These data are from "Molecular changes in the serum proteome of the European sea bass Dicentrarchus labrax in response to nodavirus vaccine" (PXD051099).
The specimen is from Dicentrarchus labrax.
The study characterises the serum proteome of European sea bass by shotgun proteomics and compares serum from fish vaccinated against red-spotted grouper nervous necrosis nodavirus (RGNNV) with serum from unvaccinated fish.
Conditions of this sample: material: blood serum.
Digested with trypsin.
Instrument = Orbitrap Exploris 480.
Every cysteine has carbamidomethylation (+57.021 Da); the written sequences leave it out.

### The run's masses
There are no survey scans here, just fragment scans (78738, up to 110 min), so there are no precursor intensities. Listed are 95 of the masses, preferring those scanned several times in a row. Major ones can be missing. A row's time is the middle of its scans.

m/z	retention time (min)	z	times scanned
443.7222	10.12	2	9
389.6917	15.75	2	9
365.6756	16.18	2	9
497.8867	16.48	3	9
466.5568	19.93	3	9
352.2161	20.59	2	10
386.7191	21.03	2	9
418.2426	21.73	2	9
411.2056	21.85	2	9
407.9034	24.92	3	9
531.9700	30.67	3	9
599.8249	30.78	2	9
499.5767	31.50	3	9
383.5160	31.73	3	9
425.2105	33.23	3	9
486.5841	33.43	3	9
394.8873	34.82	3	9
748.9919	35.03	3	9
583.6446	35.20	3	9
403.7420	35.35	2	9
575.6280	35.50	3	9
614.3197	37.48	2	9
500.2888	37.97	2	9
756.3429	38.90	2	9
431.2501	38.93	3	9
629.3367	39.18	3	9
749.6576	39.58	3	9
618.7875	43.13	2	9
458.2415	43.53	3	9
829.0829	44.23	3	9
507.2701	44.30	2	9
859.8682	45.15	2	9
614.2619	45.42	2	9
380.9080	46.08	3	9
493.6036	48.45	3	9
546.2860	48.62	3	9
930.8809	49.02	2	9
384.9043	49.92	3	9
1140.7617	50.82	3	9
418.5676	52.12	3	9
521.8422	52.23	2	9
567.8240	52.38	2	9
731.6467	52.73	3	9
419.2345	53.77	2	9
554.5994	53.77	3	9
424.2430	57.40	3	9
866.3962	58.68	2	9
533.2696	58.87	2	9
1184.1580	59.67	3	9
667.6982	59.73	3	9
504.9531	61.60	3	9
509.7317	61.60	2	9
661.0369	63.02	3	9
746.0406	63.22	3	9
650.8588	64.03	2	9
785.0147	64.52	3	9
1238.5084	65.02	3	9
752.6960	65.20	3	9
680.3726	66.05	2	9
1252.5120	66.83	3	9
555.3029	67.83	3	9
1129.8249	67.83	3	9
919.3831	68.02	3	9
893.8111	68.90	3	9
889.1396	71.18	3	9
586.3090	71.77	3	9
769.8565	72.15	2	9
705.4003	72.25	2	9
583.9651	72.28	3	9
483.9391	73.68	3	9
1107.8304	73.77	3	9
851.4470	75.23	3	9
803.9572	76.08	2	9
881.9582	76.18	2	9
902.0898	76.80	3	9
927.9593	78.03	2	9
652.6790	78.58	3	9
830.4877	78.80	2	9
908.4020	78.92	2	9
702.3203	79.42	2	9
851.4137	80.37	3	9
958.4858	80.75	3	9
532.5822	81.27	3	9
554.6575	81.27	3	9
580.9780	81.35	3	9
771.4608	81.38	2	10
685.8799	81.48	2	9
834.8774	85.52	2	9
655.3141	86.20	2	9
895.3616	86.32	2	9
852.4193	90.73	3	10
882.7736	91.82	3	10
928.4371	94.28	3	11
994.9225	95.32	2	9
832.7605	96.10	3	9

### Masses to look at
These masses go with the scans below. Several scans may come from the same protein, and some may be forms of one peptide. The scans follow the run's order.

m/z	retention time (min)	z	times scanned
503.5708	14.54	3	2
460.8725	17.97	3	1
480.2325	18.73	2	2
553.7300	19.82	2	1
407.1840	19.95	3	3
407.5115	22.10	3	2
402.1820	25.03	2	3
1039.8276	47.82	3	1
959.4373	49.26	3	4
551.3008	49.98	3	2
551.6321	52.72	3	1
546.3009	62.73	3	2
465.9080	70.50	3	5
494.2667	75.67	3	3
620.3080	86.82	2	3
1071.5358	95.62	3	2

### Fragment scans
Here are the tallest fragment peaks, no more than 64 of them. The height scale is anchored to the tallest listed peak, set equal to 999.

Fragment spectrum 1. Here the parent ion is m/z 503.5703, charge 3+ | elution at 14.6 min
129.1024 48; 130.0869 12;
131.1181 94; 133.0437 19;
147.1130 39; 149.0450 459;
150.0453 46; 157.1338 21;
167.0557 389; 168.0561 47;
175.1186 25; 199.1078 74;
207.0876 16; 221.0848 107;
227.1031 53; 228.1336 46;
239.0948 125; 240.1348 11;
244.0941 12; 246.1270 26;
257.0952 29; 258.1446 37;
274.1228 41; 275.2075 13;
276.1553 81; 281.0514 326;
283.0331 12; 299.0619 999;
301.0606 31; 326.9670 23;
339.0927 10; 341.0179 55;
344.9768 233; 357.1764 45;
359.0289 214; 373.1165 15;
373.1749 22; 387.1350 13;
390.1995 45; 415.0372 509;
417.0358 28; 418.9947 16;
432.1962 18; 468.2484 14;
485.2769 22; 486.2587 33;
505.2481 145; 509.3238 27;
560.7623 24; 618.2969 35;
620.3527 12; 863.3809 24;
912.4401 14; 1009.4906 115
Peak identities:
* 129.1024 = y1-H2O
* 130.0869 = y1-NH3
* 133.0437 = Imm-C(cam)
* 147.1130 = y1
* 246.1270 = a2
* 274.1228 = b2
* 275.2075 = y2
* 505.2481 = y8 2+
* 509.3238 = y4
* 560.7623 = y9-H2O 2+
* 618.2969 = y10 2+
* 620.3527 = y5-NH3
* 912.4401 = y7
* 1009.4906 = y8
Likeliest peptide: ICPEPCDQPHKK
Estimated confidence: fairly high, 90%
Other candidates: -

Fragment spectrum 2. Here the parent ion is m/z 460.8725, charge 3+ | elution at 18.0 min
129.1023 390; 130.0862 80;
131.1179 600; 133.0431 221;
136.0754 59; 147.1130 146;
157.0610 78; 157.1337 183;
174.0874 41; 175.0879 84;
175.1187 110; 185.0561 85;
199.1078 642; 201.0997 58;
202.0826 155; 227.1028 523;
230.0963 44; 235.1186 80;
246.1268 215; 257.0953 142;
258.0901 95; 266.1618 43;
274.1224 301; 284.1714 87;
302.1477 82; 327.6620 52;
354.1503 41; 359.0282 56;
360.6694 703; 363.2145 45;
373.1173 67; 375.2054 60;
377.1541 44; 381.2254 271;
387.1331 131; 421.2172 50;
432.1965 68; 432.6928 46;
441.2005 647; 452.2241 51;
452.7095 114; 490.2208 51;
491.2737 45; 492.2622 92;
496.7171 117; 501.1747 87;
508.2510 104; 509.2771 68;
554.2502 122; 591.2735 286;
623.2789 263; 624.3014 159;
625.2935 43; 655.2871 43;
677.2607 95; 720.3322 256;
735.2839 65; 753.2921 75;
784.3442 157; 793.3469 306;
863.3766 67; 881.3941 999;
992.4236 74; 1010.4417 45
Compared with scan 1, the neutral mass is about 128.09 Da lighter. Recurring here: that scan's b2 and y1. Moved by the same mass, divided by the ion's charge: scan 1's y4 to 381.2254 (y3 here), y7 to 784.3442 (y6 here), y8 to 881.3941 (y7 here), y8 2+ to 441.2005 (y7 2+ here), y10 2+ to 554.2502 (y9 2+ here).
Peak identities:
* 129.1023 = y1-H2O
* 130.0862 = y1-NH3
* 133.0431 = Imm-C(cam)
* 147.1130 = y1
* 246.1268 = a2
* 266.1618 = y2-H2O
* 274.1224 = b2
* 284.1714 = y2
* 363.2145 = y3-H2O
* 373.1173 = internal PCD
* 381.2254 = y3
* 387.1331 = internal CPE
* 432.1965 = y7-H2O 2+
* 432.6928 = y7-NH3 2+
* 441.2005 = y7 2+
* 491.2737 = y4-H2O
* 492.2622 = y4-NH3
* 496.7171 = y8-H2O 2+
* 501.1747 = internal PCDQ
* 509.2771 = y4
* 554.2502 = y9 2+
* 624.3014 = y5
* 735.2839 = internal PCDQPH
* 784.3442 = y6
* 863.3766 = y7-H2O
* 881.3941 = y7
* 992.4236 = y8-H2O
* 1010.4417 = y8
Likeliest peptide: ICPEPCDQPHK
Estimated confidence: high, 99%
Other candidates: -

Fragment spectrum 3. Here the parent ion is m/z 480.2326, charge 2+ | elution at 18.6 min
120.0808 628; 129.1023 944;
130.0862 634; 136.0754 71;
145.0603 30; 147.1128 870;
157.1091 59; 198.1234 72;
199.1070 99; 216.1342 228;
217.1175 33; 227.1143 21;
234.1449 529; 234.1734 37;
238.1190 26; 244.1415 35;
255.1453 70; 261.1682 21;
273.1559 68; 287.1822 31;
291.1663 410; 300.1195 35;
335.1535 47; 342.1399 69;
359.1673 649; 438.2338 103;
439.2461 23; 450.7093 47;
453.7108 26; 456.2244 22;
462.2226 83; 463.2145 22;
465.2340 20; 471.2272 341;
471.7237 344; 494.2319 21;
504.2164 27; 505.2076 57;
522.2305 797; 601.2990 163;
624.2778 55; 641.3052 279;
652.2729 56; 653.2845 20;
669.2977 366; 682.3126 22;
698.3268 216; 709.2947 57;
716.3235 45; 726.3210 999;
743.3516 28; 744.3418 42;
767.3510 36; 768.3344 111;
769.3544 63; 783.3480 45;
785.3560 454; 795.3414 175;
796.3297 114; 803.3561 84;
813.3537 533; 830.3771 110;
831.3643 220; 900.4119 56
Peak identities:
* 120.0808 = Imm-F
* 129.1023 = y1-H2O
* 130.0862 = y1-NH3
* 136.0754 = Imm-Y
* 145.0603 = internal GS
* 147.1128 = y1
* 216.1342 = y2-H2O
* 217.1175 = y2-NH3
* 227.1143 = b2-NH3
* 234.1449 = y2
* 244.1415 = b2
* 273.1559 = y3-H2O
* 291.1663 = y3
* 335.1535 = b5 2+
* 342.1399 = b3-NH3
* 359.1673 = b3
* 438.2338 = y4
* 471.2272 = precursor-H2O 2+
* 471.7237 = precursor-NH3 2+
* 494.2319 = a4
* 504.2164 = b4-H2O
* 505.2076 = b4-NH3
* 522.2305 = b4
* 601.2990 = y5
* 641.3052 = a5
* 652.2729 = b5-NH3
* 669.2977 = b5
* 698.3268 = a6
* 709.2947 = b6-NH3
* 716.3235 = y6
* 726.3210 = b6
* 785.3560 = a7
* 795.3414 = b7-H2O
* 796.3297 = b7-NH3
* 803.3561 = y7
* 813.3537 = b7
Likeliest peptide: RSDYFGSK
Estimated confidence: high, 99%
Other candidates: -

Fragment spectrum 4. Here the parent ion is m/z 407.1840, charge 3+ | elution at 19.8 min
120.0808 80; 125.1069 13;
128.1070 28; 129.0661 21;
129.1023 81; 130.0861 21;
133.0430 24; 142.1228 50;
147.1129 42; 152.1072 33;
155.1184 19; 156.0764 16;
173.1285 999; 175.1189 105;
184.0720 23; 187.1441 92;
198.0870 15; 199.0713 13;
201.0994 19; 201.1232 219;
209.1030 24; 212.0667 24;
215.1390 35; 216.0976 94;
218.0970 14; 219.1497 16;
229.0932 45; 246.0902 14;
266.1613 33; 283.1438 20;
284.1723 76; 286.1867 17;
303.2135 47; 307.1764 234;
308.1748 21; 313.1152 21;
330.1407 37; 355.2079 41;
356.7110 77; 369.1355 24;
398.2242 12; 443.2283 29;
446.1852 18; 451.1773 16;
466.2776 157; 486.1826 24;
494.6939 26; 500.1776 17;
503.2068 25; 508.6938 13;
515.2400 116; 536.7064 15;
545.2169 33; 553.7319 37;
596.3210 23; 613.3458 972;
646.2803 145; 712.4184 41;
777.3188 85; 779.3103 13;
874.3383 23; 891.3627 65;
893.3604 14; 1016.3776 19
Peak identities:
* 129.1023 = y1-H2O
* 130.0861 = y1-NH3
* 133.0430 = Imm-C(cam)
* 147.1129 = y1
* 187.1441 = a2
* 215.1390 = b2
* 266.1613 = y2-H2O
* 284.1723 = y2
* 355.2079 = y3
* 443.2283 = b4
* 446.1852 = y7 2+
* 494.6939 = y8-NH3 2+
* 503.2068 = y8 2+
* 515.2400 = y4
* 545.2169 = y9-NH3 2+
* 553.7319 = y9 2+
* 646.2803 = y5
* 777.3188 = y6
* 874.3383 = y7-NH3
* 891.3627 = y7
Likeliest peptide: LTNNMMCAHK
Estimated confidence: high, 99%
Other candidates: -

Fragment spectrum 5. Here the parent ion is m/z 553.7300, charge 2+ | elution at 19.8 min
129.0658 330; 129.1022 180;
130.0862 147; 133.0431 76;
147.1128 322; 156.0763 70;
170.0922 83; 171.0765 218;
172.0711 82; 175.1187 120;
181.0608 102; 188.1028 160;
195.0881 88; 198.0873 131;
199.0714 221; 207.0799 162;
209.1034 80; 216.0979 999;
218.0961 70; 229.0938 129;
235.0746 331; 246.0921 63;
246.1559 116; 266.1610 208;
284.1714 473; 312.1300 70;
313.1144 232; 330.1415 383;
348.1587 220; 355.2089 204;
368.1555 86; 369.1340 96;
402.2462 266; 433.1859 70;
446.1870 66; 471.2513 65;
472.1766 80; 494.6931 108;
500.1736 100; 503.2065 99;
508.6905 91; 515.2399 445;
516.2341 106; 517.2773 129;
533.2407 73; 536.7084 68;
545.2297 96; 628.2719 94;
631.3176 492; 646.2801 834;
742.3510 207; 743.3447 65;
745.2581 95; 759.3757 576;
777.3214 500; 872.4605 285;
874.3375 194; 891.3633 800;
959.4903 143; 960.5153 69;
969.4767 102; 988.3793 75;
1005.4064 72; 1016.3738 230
Compared with scan 4, this peptide measures about 113.08 Da lighter. Shared peaks include scan 4's y2, y3, y4, y5, y6, y7, y7 2+ and y8 2+. Shifted by that mass: scan 4's b4 to 330.1415 (b3 here).
Peak identities:
* 129.1022 = y1-H2O
* 130.0862 = y1-NH3
* 133.0431 = Imm-C(cam)
* 147.1128 = y1
* 188.1028 = a2
* 198.0873 = b2-H2O
* 199.0714 = b2-NH3
* 209.1034 = internal AH
* 216.0979 = b2
* 218.0961 = internal NM-CO
* 229.0938 = internal NN
* 246.0921 = internal NM
* 266.1610 = y2-H2O
* 284.1714 = y2
* 312.1300 = b3-H2O
* 313.1144 = b3-NH3
* 330.1415 = b3
* 355.2089 = y3
* 369.1340 = internal CAH
* 446.1870 = y7 2+
* 494.6931 = y8-NH3 2+
* 500.1736 = internal MCAH
* 503.2065 = y8 2+
* 515.2399 = y4
* 646.2801 = y5
* 777.3214 = y6
* 874.3375 = y7-NH3
* 891.3633 = y7
* 988.3793 = y8-NH3
* 1005.4064 = y8
Likeliest peptide: TNNMMCAHK
Estimated confidence: high, 99%
Other candidates: -

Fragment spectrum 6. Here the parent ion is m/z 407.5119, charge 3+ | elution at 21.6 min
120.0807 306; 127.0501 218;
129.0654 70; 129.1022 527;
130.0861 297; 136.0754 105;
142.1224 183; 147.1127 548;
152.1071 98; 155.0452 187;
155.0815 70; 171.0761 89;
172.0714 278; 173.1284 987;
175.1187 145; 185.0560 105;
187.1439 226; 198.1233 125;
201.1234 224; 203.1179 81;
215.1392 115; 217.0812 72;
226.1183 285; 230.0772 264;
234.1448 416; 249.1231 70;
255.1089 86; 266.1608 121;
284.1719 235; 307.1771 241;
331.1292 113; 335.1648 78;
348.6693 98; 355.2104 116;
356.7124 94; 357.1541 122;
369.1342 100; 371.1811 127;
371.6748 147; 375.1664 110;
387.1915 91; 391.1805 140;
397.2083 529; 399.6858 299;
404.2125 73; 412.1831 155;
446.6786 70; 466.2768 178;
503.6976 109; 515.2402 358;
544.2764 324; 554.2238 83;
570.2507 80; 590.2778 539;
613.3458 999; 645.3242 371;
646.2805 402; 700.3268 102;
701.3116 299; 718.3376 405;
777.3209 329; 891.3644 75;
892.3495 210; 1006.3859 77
Compared with scan 4, the neutral mass is about 0.98 Da heavier. The peaks in common include scan 4's b2, y1, y2, y3, y4, y5 and y6. Shifted by that mass, divided by the ion's charge: scan 4's y7 to 892.3495, y7 2+ to 446.6786, y8 2+ to 503.6976, y9 2+ to 554.2238.
Peak identities:
* 129.1022 = y1-H2O
* 130.0861 = y1-NH3
* 147.1127 = y1
* 187.1439 = a2
* 215.1392 = b2
* 266.1608 = y2-H2O
* 284.1719 = y2
* 355.2104 = y3
* 369.1342 = internal CAH
* 446.6786 = y7 2+
* 503.6976 = y8 2+
* 515.2402 = y4
* 554.2238 = y9 2+
* 646.2805 = y5
* 777.3209 = y6
* 892.3495 = y7
* 1006.3859 = y8
Likeliest peptide: LTNN[Deamidated]MMCAHK
Estimated confidence: fairly high, 90%
Other candidates: LTN[Deamidated]NMMCAHK [very low, 10%]
The site of the modification is ambiguous.

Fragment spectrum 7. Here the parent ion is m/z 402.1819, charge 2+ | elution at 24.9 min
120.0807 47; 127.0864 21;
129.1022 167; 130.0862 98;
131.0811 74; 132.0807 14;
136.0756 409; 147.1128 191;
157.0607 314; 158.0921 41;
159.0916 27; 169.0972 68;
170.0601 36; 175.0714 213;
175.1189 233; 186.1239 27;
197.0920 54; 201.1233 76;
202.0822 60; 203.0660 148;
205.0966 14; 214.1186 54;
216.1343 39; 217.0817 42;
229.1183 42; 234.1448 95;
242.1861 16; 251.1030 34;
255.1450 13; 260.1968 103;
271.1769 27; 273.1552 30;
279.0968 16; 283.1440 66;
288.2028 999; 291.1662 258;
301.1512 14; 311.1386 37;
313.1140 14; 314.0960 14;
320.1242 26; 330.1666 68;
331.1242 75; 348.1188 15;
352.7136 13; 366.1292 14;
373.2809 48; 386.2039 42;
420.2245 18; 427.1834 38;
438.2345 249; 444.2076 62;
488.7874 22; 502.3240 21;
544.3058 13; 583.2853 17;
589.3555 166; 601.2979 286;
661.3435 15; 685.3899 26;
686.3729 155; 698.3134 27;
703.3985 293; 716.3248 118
Compared with scan 3, the neutral mass is about 156.10 Da lighter. The peaks in common include that scan's y1, y2, y3, y4, y5 and y6. Shifted by that mass: that scan's b3 to 203.0660 (b2 here), b4 to 366.1292 (b3 here).
Peak identities:
* 120.0807 = Imm-F
* 129.1022 = y1-H2O
* 130.0862 = y1-NH3
* 136.0756 = Imm-Y
* 147.1128 = y1
* 175.0714 = a2
* 203.0660 = b2
* 216.1343 = y2-H2O
* 234.1448 = y2
* 273.1552 = y3-H2O
* 291.1662 = y3
* 301.1512 = y5 2+
* 348.1188 = b3-H2O
* 366.1292 = b3
* 420.2245 = y4-H2O
* 438.2345 = y4
* 583.2853 = y5-H2O
* 601.2979 = y5
* 698.3134 = y6-H2O
* 716.3248 = y6
Likeliest peptide: SDYFGSK
Estimated confidence: high, 99%
Other candidates: -

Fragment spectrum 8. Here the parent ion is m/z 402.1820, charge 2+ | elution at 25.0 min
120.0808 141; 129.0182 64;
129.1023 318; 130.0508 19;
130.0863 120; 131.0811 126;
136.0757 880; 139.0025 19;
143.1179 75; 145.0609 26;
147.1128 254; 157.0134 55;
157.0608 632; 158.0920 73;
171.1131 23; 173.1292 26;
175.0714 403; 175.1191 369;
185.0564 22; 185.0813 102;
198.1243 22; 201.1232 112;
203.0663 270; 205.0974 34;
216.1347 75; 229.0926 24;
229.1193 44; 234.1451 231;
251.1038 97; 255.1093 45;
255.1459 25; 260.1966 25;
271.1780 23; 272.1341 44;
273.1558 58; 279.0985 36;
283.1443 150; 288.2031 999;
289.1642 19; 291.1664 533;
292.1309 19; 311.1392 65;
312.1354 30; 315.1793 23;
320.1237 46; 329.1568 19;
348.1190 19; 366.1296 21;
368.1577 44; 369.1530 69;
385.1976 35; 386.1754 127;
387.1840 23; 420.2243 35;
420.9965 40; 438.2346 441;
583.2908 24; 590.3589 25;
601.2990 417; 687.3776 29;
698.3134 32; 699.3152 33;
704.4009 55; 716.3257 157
Same precursor as scan 7 and at about the same time. Recurring here: scan 7's b2, b3, y1, y2, y3, y4, y5 and y6.
Peak identities:
* 120.0808 = Imm-F
* 129.1023 = y1-H2O
* 130.0863 = y1-NH3
* 136.0757 = Imm-Y
* 145.0609 = internal GS
* 147.1128 = y1
* 175.0714 = a2
* 185.0564 = b2-H2O
* 203.0663 = b2
* 205.0974 = internal FG
* 216.1347 = y2-H2O
* 234.1451 = y2
* 251.1038 = internal DY-CO
* 273.1558 = y3-H2O
* 279.0985 = internal DY
* 283.1443 = internal YF-CO
* 291.1664 = y3
* 292.1309 = internal FGS
* 311.1392 = internal YF
* 348.1190 = b3-H2O
* 366.1296 = b3
* 368.1577 = internal YFG
* 420.2243 = y4-H2O
* 438.2346 = y4
* 583.2908 = y5-H2O
* 601.2990 = y5
* 698.3134 = y6-H2O
* 716.3257 = y6
Likeliest peptide: SDYFGSK
Estimated confidence: high, 99%
Other candidates: -

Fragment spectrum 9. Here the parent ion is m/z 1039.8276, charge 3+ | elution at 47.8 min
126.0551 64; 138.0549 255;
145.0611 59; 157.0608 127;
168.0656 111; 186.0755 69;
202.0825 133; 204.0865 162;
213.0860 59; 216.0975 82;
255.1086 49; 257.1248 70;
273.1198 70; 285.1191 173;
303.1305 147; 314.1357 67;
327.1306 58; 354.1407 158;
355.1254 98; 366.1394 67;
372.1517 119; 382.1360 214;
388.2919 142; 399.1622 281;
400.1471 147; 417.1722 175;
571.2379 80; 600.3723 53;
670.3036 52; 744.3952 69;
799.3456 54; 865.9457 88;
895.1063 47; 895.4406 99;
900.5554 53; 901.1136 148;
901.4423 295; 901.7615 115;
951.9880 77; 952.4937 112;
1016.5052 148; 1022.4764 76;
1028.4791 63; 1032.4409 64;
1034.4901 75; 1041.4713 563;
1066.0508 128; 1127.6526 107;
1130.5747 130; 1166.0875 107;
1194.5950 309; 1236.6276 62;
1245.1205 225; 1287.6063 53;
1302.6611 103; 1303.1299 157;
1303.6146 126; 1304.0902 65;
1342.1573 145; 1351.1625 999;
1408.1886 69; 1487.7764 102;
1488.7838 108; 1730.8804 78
Peak identities:
* 145.0611 = b2
* 202.0825 = b3
* 213.0860 = internal PD
* 216.0975 = internal TN
* 255.1086 = internal GTN-H2O
* 273.1198 = internal GTN
* 285.1191 = b4-H2O
* 303.1305 = b4
* 314.1357 = internal PDT
* 327.1306 = internal NPD
* 388.2919 = y3
* 399.1622 = b5-H2O
* 400.1471 = b5-NH3
* 417.1722 = b5
* 571.2379 = internal PDTGAE
* 600.3723 = y5
* 744.3952 = y14 2+
* 865.9457 = y16 2+
* 951.9880 = y18 2+
* 952.4937 = y18 2+ M+1
* 1016.5052 = y19 2+
* 1066.0508 = y20 2+
* 1127.6526 = y10
* 1130.5747 = y21 2+
* 1166.0875 = y22 2+
* 1194.5950 = y23 2+
* 1245.1205 = y24 2+
* 1342.1573 = y26-H2O 2+
* 1351.1625 = y26 2+
* 1408.1886 = y27 2+
* 1487.7764 = y14
* 1488.7838 = y14 M+1
* 1730.8804 = y16
Likeliest peptide: SGGTNPDTGAEVETAGWGSTDNLGSRPDKLK
Estimated confidence: high, 99%
Other candidates: -

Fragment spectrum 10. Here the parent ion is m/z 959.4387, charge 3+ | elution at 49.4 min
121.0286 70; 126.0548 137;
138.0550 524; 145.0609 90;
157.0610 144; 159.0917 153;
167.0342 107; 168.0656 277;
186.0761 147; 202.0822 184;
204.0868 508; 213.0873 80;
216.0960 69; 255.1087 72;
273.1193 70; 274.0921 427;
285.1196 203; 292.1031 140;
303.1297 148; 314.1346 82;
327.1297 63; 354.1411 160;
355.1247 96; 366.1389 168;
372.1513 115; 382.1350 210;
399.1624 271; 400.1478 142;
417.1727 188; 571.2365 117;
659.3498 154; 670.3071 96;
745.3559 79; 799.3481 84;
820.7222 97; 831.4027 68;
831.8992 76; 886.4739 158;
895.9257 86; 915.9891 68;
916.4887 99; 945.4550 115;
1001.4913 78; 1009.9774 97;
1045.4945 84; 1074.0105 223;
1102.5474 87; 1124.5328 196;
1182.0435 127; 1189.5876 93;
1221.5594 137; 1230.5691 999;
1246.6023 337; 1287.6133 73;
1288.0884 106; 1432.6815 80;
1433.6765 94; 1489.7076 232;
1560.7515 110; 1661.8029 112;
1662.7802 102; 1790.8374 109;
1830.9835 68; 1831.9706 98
Against scan 9, the neutral mass is about 241.17 Da lighter. Recurring here: that scan's b2, b3, b4 and b5. Moved by the same mass, divided by the ion's charge: that scan's y10 to 886.4739 (y8 here), y14 to 1246.6023 (y12 here), y16 to 1489.7076 (y14 here), y16 2+ to 745.3559 (y14 2+ here), y18 2+ to 831.4027 (y16 2+ here).
Peak identities:
* 145.0609 = b2
* 159.0917 = Imm-W
* 202.0822 = b3
* 213.0873 = internal PD
* 255.1087 = internal GTN-H2O
* 273.1193 = internal GTN
* 285.1196 = b4-H2O
* 303.1297 = b4
* 314.1346 = internal PDT
* 327.1297 = internal NPD
* 399.1624 = b5-H2O
* 400.1478 = b5-NH3
* 417.1727 = b5
* 571.2365 = internal PDTGAE
* 659.3498 = y6
* 745.3559 = y14 2+
* 831.4027 = y16 2+
* 831.8992 = y16 2+ M+1
* 886.4739 = y8
* 895.9257 = y17 2+
* 945.4550 = y18 2+
* 1001.4913 = y9
* 1009.9774 = y19 2+
* 1045.4945 = y20 2+
* 1074.0105 = y21 2+
* 1102.5474 = y10
* 1124.5328 = y22 2+
* 1182.0435 = y23 2+
* 1189.5876 = y11
* 1221.5594 = y24-H2O 2+
* 1230.5691 = y24 2+
* 1246.6023 = y12
* 1432.6815 = y13
* 1433.6765 = y13 M+1
* 1489.7076 = y14
* 1560.7515 = y15
* 1661.8029 = y16
* 1790.8374 = y17
Likeliest peptide: SGGTNPDTGAEVETAGWGSTDNLGSRPDK
Estimated confidence: high, 99%
Other candidates: -

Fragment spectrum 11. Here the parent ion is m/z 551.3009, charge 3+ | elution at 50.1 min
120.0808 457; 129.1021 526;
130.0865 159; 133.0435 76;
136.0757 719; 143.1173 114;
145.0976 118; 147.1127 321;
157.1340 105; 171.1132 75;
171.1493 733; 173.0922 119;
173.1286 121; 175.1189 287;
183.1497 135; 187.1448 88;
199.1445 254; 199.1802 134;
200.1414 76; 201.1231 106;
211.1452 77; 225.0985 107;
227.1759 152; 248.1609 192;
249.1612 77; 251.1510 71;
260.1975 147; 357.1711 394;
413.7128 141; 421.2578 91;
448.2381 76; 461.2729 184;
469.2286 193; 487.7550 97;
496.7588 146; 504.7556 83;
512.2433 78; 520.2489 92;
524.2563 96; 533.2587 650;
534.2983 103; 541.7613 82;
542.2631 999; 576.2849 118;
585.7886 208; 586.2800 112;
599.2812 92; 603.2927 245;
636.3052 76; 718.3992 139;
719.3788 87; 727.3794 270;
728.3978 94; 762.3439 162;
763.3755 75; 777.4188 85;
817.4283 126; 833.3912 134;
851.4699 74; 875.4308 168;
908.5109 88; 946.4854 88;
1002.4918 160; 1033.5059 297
Peak identities:
* 129.1021 = y1-H2O
* 130.0865 = y1-NH3
* 147.1127 = y1
* 171.1493 = a2
* 199.1445 = b2
* 248.1609 = y2
* 421.2578 = internal LGLH
* 585.7886 = y10 2+
* 586.2800 = y5-NH3
* 603.2927 = y5
* 727.3794 = y13 2+
* 833.3912 = y7
* 946.4854 = y8
* 1033.5059 = y9
Likeliest peptide: VVLGLHSLTEPEETK
Estimated confidence: high, 99%
Other candidates: -

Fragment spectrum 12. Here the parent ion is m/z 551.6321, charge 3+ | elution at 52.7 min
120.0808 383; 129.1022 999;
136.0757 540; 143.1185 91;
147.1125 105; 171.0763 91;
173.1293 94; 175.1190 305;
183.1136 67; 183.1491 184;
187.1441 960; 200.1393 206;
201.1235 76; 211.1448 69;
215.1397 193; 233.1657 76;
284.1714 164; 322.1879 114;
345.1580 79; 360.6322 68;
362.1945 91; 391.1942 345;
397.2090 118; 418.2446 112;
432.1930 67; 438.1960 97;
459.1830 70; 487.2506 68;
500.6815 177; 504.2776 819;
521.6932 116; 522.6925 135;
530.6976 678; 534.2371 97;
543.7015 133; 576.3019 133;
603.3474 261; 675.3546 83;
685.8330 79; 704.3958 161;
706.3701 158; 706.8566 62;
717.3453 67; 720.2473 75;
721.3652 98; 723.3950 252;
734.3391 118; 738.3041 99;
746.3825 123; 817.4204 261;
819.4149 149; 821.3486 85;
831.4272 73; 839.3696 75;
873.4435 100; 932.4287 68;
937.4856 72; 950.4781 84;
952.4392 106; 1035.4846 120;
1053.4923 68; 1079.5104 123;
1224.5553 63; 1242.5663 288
Peak identities:
* 120.0808 = Imm-F
* 175.1190 = y1
* 362.1945 = y5 2+
* 706.3701 = y5-NH3
* 723.3950 = y5
* 831.4272 = b7
* 937.4856 = y7
Likeliest peptide: LKEVVM[Oxidation]DVFSWKR
Estimated confidence: fairly high, 90%
Other candidates: -
Further peaks fit a co-eluting peptide: TIAKYEMDTVLSER/3 at m/z 552.61, with b2 215.1397, y3 391.1942, y4 504.2776, y5 603.3474, y6 704.3958, y7 819.4149, b8 952.4392, b9 1053.4923, y10 1242.5663

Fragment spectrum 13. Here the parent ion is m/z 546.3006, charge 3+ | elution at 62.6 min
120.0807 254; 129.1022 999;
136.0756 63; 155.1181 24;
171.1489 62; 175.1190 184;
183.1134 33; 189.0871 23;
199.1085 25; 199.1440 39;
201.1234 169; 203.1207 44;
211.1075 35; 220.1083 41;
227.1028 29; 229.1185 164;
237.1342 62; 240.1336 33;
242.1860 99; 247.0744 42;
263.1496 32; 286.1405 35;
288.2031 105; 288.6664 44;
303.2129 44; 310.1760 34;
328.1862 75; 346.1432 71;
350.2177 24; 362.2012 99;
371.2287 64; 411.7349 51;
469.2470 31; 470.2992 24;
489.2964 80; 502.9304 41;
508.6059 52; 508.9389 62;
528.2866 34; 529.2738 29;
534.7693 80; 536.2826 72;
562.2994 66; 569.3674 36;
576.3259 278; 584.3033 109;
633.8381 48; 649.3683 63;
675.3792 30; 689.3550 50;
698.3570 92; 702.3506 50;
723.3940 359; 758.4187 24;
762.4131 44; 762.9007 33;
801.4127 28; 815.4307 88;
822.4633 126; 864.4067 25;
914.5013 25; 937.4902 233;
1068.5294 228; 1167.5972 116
Compared with scan 12, this peptide measures about 15.99 Da lighter. Recurring here: that scan's y1, y5, y5 2+ and y7. Shifted by that mass: scan 12's b7 to 815.4307.
Peak identities:
* 120.0807 = Imm-F
* 171.1489 = internal VV-CO
* 175.1190 = y1
* 199.1440 = internal VV
* 201.1234 = internal EV-CO
* 211.1075 = internal EV-H2O
* 229.1185 = internal EV
* 242.1860 = b2
* 247.0744 = internal MD
* 288.6664 = y4 2+
* 303.2129 = y2
* 310.1760 = internal EVV-H2O
* 328.1862 = internal EVV
* 346.1432 = internal VMD
* 362.2012 = y5 2+
* 371.2287 = b3
* 411.7349 = y6 2+
* 469.2470 = y7 2+
* 470.2992 = b4
* 489.2964 = y3
* 508.6059 = y12 3+
* 508.9389 = y12 3+ M+1
* 534.7693 = y8 2+
* 569.3674 = b5
* 576.3259 = y4
* 584.3033 = y9 2+
* 633.8381 = y10 2+
* 689.3550 = y11-H2O 2+
* 698.3570 = y11 2+
* 723.3940 = y5
* 762.4131 = y12 2+
* 815.4307 = b7
* 822.4633 = y6
* 914.5013 = b8
* 937.4902 = y7
* 1068.5294 = y8
* 1167.5972 = y9
Likeliest peptide: LKEVVMDVFSWKR
Estimated confidence: high, 99%
Other candidates: -

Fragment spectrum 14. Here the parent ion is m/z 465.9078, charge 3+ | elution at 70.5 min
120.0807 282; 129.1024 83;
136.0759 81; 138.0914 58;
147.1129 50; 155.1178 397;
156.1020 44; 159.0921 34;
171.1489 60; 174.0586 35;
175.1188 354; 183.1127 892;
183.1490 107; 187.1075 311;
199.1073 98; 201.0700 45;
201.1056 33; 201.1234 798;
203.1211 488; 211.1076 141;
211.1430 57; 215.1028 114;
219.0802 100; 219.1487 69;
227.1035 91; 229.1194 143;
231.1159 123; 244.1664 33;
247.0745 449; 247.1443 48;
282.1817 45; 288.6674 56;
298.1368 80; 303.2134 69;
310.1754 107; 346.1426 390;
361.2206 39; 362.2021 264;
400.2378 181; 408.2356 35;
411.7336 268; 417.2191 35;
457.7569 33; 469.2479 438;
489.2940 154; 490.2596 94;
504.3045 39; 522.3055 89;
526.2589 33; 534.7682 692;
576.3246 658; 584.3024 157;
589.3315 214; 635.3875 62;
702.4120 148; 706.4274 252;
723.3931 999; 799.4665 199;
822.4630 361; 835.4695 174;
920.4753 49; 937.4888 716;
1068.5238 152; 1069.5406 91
Compared with scan 13, this peptide measures about 241.18 Da lighter. Shared peaks include that scan's y5 2+, y6, y6 2+, y7, y7 2+, y8, y8 2+ and y9 2+. Moved by the same mass: that scan's b4 to 229.1194 (b2 here).
Peak identities:
* 120.0807 = Imm-F
* 159.0921 = Imm-W
* 175.1188 = y1
* 187.1075 = internal DV-CO
* 201.1234 = a2
* 203.1211 = internal VM-CO
* 211.1076 = b2-H2O
* 215.1028 = internal DV
* 219.0802 = internal MD-CO
* 219.1487 = internal VF-CO
* 229.1194 = b2
* 231.1159 = internal VM
* 247.0745 = internal MD
* 247.1443 = internal VF
* 288.6674 = y4 2+
* 303.2134 = y2
* 310.1754 = b3-H2O
* 346.1426 = internal VMD
* 362.2021 = y5 2+
* 411.7336 = y6 2+
* 469.2479 = y7 2+
* 489.2940 = y3
* 526.2589 = y8-NH3 2+
* 534.7682 = y8 2+
* 576.3246 = y4
* 584.3024 = y9 2+
* 723.3931 = y5
* 822.4630 = y6
* 937.4888 = y7
* 1068.5238 = y8
Likeliest peptide: EVVMDVFSWKR
Estimated confidence: high, 99%
Other candidates: -

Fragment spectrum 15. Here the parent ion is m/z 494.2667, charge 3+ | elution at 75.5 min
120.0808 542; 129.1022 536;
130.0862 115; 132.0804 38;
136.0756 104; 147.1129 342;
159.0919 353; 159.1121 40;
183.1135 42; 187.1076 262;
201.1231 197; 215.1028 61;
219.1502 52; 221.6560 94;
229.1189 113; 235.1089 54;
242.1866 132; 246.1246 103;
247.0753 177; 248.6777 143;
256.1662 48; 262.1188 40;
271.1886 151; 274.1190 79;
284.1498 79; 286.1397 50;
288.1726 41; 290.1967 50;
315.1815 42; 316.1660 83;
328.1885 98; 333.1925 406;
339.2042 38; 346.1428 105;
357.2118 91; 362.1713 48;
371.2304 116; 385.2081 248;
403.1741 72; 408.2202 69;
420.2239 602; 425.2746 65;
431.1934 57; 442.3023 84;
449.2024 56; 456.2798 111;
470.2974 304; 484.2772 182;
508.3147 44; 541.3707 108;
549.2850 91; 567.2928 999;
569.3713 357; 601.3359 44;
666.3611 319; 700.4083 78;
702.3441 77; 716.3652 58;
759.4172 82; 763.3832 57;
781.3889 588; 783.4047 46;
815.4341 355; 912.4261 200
Compared with scan 13, this peptide measures about 156.10 Da lighter. Shared peaks include that scan's b2, b3, b4, b5 and b7. Shifted by that mass, divided by the ion's charge: scan 13's y2 to 147.1129 (y1 here), y3 to 333.1925 (y2 here), y4 to 420.2239 (y3 here), y5 to 567.2928 (y4 here), y5 2+ to 284.1498 (y4 2+ here).
Peak identities:
* 120.0808 = Imm-F
* 129.1022 = y1-H2O
* 130.0862 = y1-NH3
* 147.1129 = y1
* 159.0919 = Imm-W
* 187.1076 = internal DV-CO
* 201.1231 = internal EV-CO
* 215.1028 = internal DV
* 229.1189 = internal EV
* 235.1089 = internal FS
* 242.1866 = b2
* 246.1246 = internal SW-CO
* 247.0753 = internal MD
* 274.1190 = internal SW
* 284.1498 = y4 2+
* 315.1815 = y2-H2O
* 316.1660 = y2-NH3
* 328.1885 = internal EVV
* 333.1925 = y2
* 339.2042 = internal KEV-H2O
* 346.1428 = internal VMD
* 357.2118 = internal KEV
* 362.1713 = internal DVF
* 371.2304 = b3
* 408.2202 = b7 2+
* 420.2239 = y3
* 442.3023 = a4
* 449.2024 = internal DVFS
* 456.2798 = internal KEVV
* 470.2974 = b4
* 541.3707 = a5
* 549.2850 = y4-H2O
* 567.2928 = y4
* 569.3713 = b5
* 666.3611 = y5
* 700.4083 = b6
* 763.3832 = y6-H2O
* 781.3889 = y6
* 815.4341 = b7
* 912.4261 = y7
Likeliest peptide: LKEVVMDVFSWK
Estimated confidence: high, 99%
Other candidates: -

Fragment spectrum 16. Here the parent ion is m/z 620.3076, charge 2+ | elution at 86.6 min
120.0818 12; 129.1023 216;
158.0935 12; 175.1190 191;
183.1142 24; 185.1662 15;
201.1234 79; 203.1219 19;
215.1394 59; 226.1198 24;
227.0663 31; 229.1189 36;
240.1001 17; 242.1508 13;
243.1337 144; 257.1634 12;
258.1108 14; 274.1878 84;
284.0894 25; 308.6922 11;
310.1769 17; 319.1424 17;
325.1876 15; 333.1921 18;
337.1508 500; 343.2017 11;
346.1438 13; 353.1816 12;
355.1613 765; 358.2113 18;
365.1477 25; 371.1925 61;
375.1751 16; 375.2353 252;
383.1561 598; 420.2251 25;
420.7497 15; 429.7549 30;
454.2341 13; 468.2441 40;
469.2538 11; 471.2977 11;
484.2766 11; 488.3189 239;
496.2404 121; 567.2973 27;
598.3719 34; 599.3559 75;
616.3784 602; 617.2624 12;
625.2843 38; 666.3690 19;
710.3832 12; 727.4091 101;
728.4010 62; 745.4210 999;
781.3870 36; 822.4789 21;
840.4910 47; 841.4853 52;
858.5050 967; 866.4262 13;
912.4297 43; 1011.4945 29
Relative to scan 14, the neutral mass is about 156.10 Da lighter. The peaks in common include that scan's b2. Shifted by that mass: scan 14's y3 to 333.1921 (y2 here), y4 to 420.2251 (y3 here), y5 to 567.2973 (y4 here), y6 to 666.3690 (y5 here), y7 to 781.3870 (y6 here).
Peak identities:
* 120.0818 = Imm-F
* 129.1023 = y1-H2O
* 201.1234 = a2
* 229.1189 = b2
* 310.1769 = b3-H2O
* 333.1921 = y2
* 420.2251 = y3
* 567.2973 = y4
* 666.3690 = y5
* 781.3870 = y6
* 912.4297 = y7
* 1011.4945 = y8
Likeliest peptide: EVVMDVFSWK
Estimated confidence: fairly high, 90%
Other candidates: -

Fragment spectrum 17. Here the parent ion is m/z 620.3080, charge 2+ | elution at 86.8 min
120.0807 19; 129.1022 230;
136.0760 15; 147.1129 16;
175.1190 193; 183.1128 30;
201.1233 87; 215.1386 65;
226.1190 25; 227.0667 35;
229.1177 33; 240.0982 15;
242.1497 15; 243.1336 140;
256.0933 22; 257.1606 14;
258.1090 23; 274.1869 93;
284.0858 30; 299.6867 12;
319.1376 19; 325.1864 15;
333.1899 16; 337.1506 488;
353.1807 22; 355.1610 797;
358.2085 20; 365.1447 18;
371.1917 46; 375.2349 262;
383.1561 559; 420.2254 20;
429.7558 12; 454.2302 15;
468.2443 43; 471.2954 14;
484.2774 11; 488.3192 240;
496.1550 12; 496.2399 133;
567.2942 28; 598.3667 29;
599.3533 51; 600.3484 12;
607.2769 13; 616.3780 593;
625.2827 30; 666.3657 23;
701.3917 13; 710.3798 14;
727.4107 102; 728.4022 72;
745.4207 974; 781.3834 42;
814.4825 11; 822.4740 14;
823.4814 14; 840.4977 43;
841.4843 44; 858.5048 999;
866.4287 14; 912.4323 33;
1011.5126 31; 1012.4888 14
The same precursor as scan 16 and at about the same time. Shared peaks include scan 16's b2, y2, y3, y4, y5, y6, y7 and y8.
Peak identities:
* 120.0807 = Imm-F
* 129.1022 = y1-H2O
* 147.1129 = y1
* 201.1233 = a2
* 229.1177 = b2
* 333.1899 = y2
* 420.2254 = y3
* 567.2942 = y4
* 666.3657 = y5
* 781.3834 = y6
* 912.4323 = y7
* 1011.5126 = y8
Likeliest peptide: EVVMDVFSWK
Estimated confidence: fairly high, 90%
Other candidates: -

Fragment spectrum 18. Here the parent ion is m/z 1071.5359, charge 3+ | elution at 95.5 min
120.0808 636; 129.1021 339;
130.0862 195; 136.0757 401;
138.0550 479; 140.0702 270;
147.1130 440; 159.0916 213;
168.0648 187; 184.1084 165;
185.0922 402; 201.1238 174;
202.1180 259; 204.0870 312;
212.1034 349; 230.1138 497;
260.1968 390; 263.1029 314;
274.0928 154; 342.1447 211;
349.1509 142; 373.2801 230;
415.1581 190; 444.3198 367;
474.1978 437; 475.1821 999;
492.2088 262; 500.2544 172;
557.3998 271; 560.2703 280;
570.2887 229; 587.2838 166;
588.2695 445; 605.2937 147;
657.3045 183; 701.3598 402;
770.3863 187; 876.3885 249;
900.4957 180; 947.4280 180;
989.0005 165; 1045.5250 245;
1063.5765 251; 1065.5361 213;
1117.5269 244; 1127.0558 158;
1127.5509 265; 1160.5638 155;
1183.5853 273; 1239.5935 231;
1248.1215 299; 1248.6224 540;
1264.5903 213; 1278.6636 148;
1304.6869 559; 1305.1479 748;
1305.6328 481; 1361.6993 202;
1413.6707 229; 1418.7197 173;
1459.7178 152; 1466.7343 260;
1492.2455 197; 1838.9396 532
Peak identities:
* 120.0808 = Imm-F
* 129.1021 = y1-H2O
* 130.0862 = y1-NH3
* 136.0757 = Imm-Y
* 147.1130 = y1
* 202.1180 = a2
* 212.1034 = b2-H2O
* 230.1138 = b2
* 260.1968 = y2
* 263.1029 = internal FD
* 373.2801 = y3
* 444.3198 = y4
* 474.1978 = b4-H2O
* 475.1821 = b4-NH3
* 492.2088 = b4
* 557.3998 = y5
* 587.2838 = b5-H2O
* 588.2695 = b5-NH3
* 605.2937 = b5
* 701.3598 = b6-NH3
* 1045.5250 = y18 2+
* 1063.5765 = y9
* 1065.5361 = precursor-H2O 3+
* 1127.0558 = y19 2+
* 1127.5509 = y19 2+ M+1
* 1183.5853 = y20 2+
* 1239.5935 = y21-NH3 2+
* 1248.1215 = y21 2+
* 1248.6224 = y21 2+ M+1
* 1278.6636 = y11
* 1361.6993 = y12-H2O
* 1418.7197 = y24 2+
* 1466.7343 = y13
* 1492.2455 = y25 2+
* 1838.9396 = y16
Likeliest peptide: QTFDILELYNHPQFSTTNYNNDIALIK
Estimated confidence: high, 99%
Other candidates: -

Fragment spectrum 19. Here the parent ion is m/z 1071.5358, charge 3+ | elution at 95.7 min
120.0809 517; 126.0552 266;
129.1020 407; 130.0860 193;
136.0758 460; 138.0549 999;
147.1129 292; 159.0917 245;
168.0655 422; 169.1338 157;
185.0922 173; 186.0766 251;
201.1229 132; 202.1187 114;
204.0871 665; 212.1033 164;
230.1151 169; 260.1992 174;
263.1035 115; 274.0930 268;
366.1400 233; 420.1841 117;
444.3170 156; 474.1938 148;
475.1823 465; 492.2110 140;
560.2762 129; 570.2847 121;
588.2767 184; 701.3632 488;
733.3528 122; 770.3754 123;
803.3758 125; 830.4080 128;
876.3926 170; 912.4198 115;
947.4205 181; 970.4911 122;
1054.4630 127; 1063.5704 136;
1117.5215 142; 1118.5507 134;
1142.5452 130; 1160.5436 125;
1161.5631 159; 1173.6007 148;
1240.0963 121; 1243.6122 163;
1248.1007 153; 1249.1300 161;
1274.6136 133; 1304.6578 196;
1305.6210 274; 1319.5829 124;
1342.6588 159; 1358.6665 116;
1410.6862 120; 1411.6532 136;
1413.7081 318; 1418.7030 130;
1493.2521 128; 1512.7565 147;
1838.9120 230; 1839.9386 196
The same precursor as scan 18 and at about the same time. Recurring here: scan 18's b4, y1, y2, y4, y9, y16, y21 2+ and y24 2+.
Peak identities:
* 120.0809 = Imm-F
* 129.1020 = y1-H2O
* 130.0860 = y1-NH3
* 136.0758 = Imm-Y
* 147.1129 = y1
* 202.1187 = a2
* 212.1033 = b2-H2O
* 230.1151 = b2
* 260.1992 = y2
* 444.3170 = y4
* 474.1938 = b4-H2O
* 475.1823 = b4-NH3
* 492.2110 = b4
* 588.2767 = b5-NH3
* 701.3632 = b6-NH3
* 830.4080 = b7-NH3
* 1063.5704 = y9
* 1118.5507 = y19-NH3 2+
* 1248.1007 = y21 2+
* 1304.6578 = y22 2+
* 1319.5829 = b22-H2O 2+
* 1411.6532 = b24-H2O 2+
* 1418.7030 = y24 2+
* 1838.9120 = y16
Likeliest peptide: QTFDILELYNHPQFSTTNYNNDIALIK
Estimated confidence: fairly high, 90%
Other candidates: -

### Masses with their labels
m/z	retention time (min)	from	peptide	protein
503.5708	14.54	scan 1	ICPEPCDQPHKK	cfd
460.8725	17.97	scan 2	ICPEPCDQPHK	cfd
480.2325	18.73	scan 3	RSDYFGSK	cfd
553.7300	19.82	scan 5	TNNMMCAHK	cfd
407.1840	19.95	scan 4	LTNNMMCAHK	cfd
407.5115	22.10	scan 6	LTNN[Deamidated]MMCAHK (site uncertain)	cfd
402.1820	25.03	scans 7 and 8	SDYFGSK	cfd
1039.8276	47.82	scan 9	SGGTNPDTGAEVETAGWGSTDNLGSRPDKLK	cfd
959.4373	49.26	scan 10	SGGTNPDTGAEVETAGWGSTDNLGSRPDK	cfd
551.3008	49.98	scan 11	VVLGLHSLTEPEETK	cfd
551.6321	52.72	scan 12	LKEVVM[Oxidation]DVFSWKR	cfd
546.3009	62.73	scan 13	LKEVVMDVFSWKR	cfd
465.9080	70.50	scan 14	EVVMDVFSWKR	cfd
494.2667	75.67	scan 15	LKEVVMDVFSWK	cfd
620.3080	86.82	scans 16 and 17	EVVMDVFSWK	cfd
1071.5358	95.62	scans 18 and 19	QTFDILELYNHPQFSTTNYNNDIALIK	cfd

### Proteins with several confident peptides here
- Scans 1, 2, 3, 4, 5, 6, 7, 8, 9, 10, 11, 12, 13, 14, 15, 16, 17, 18 and 19: 14 peptides of trypsin (cfd, A0A8C4IE20). These scans cover residues 78-119, 138-179 and 182-211 of its 274 residues.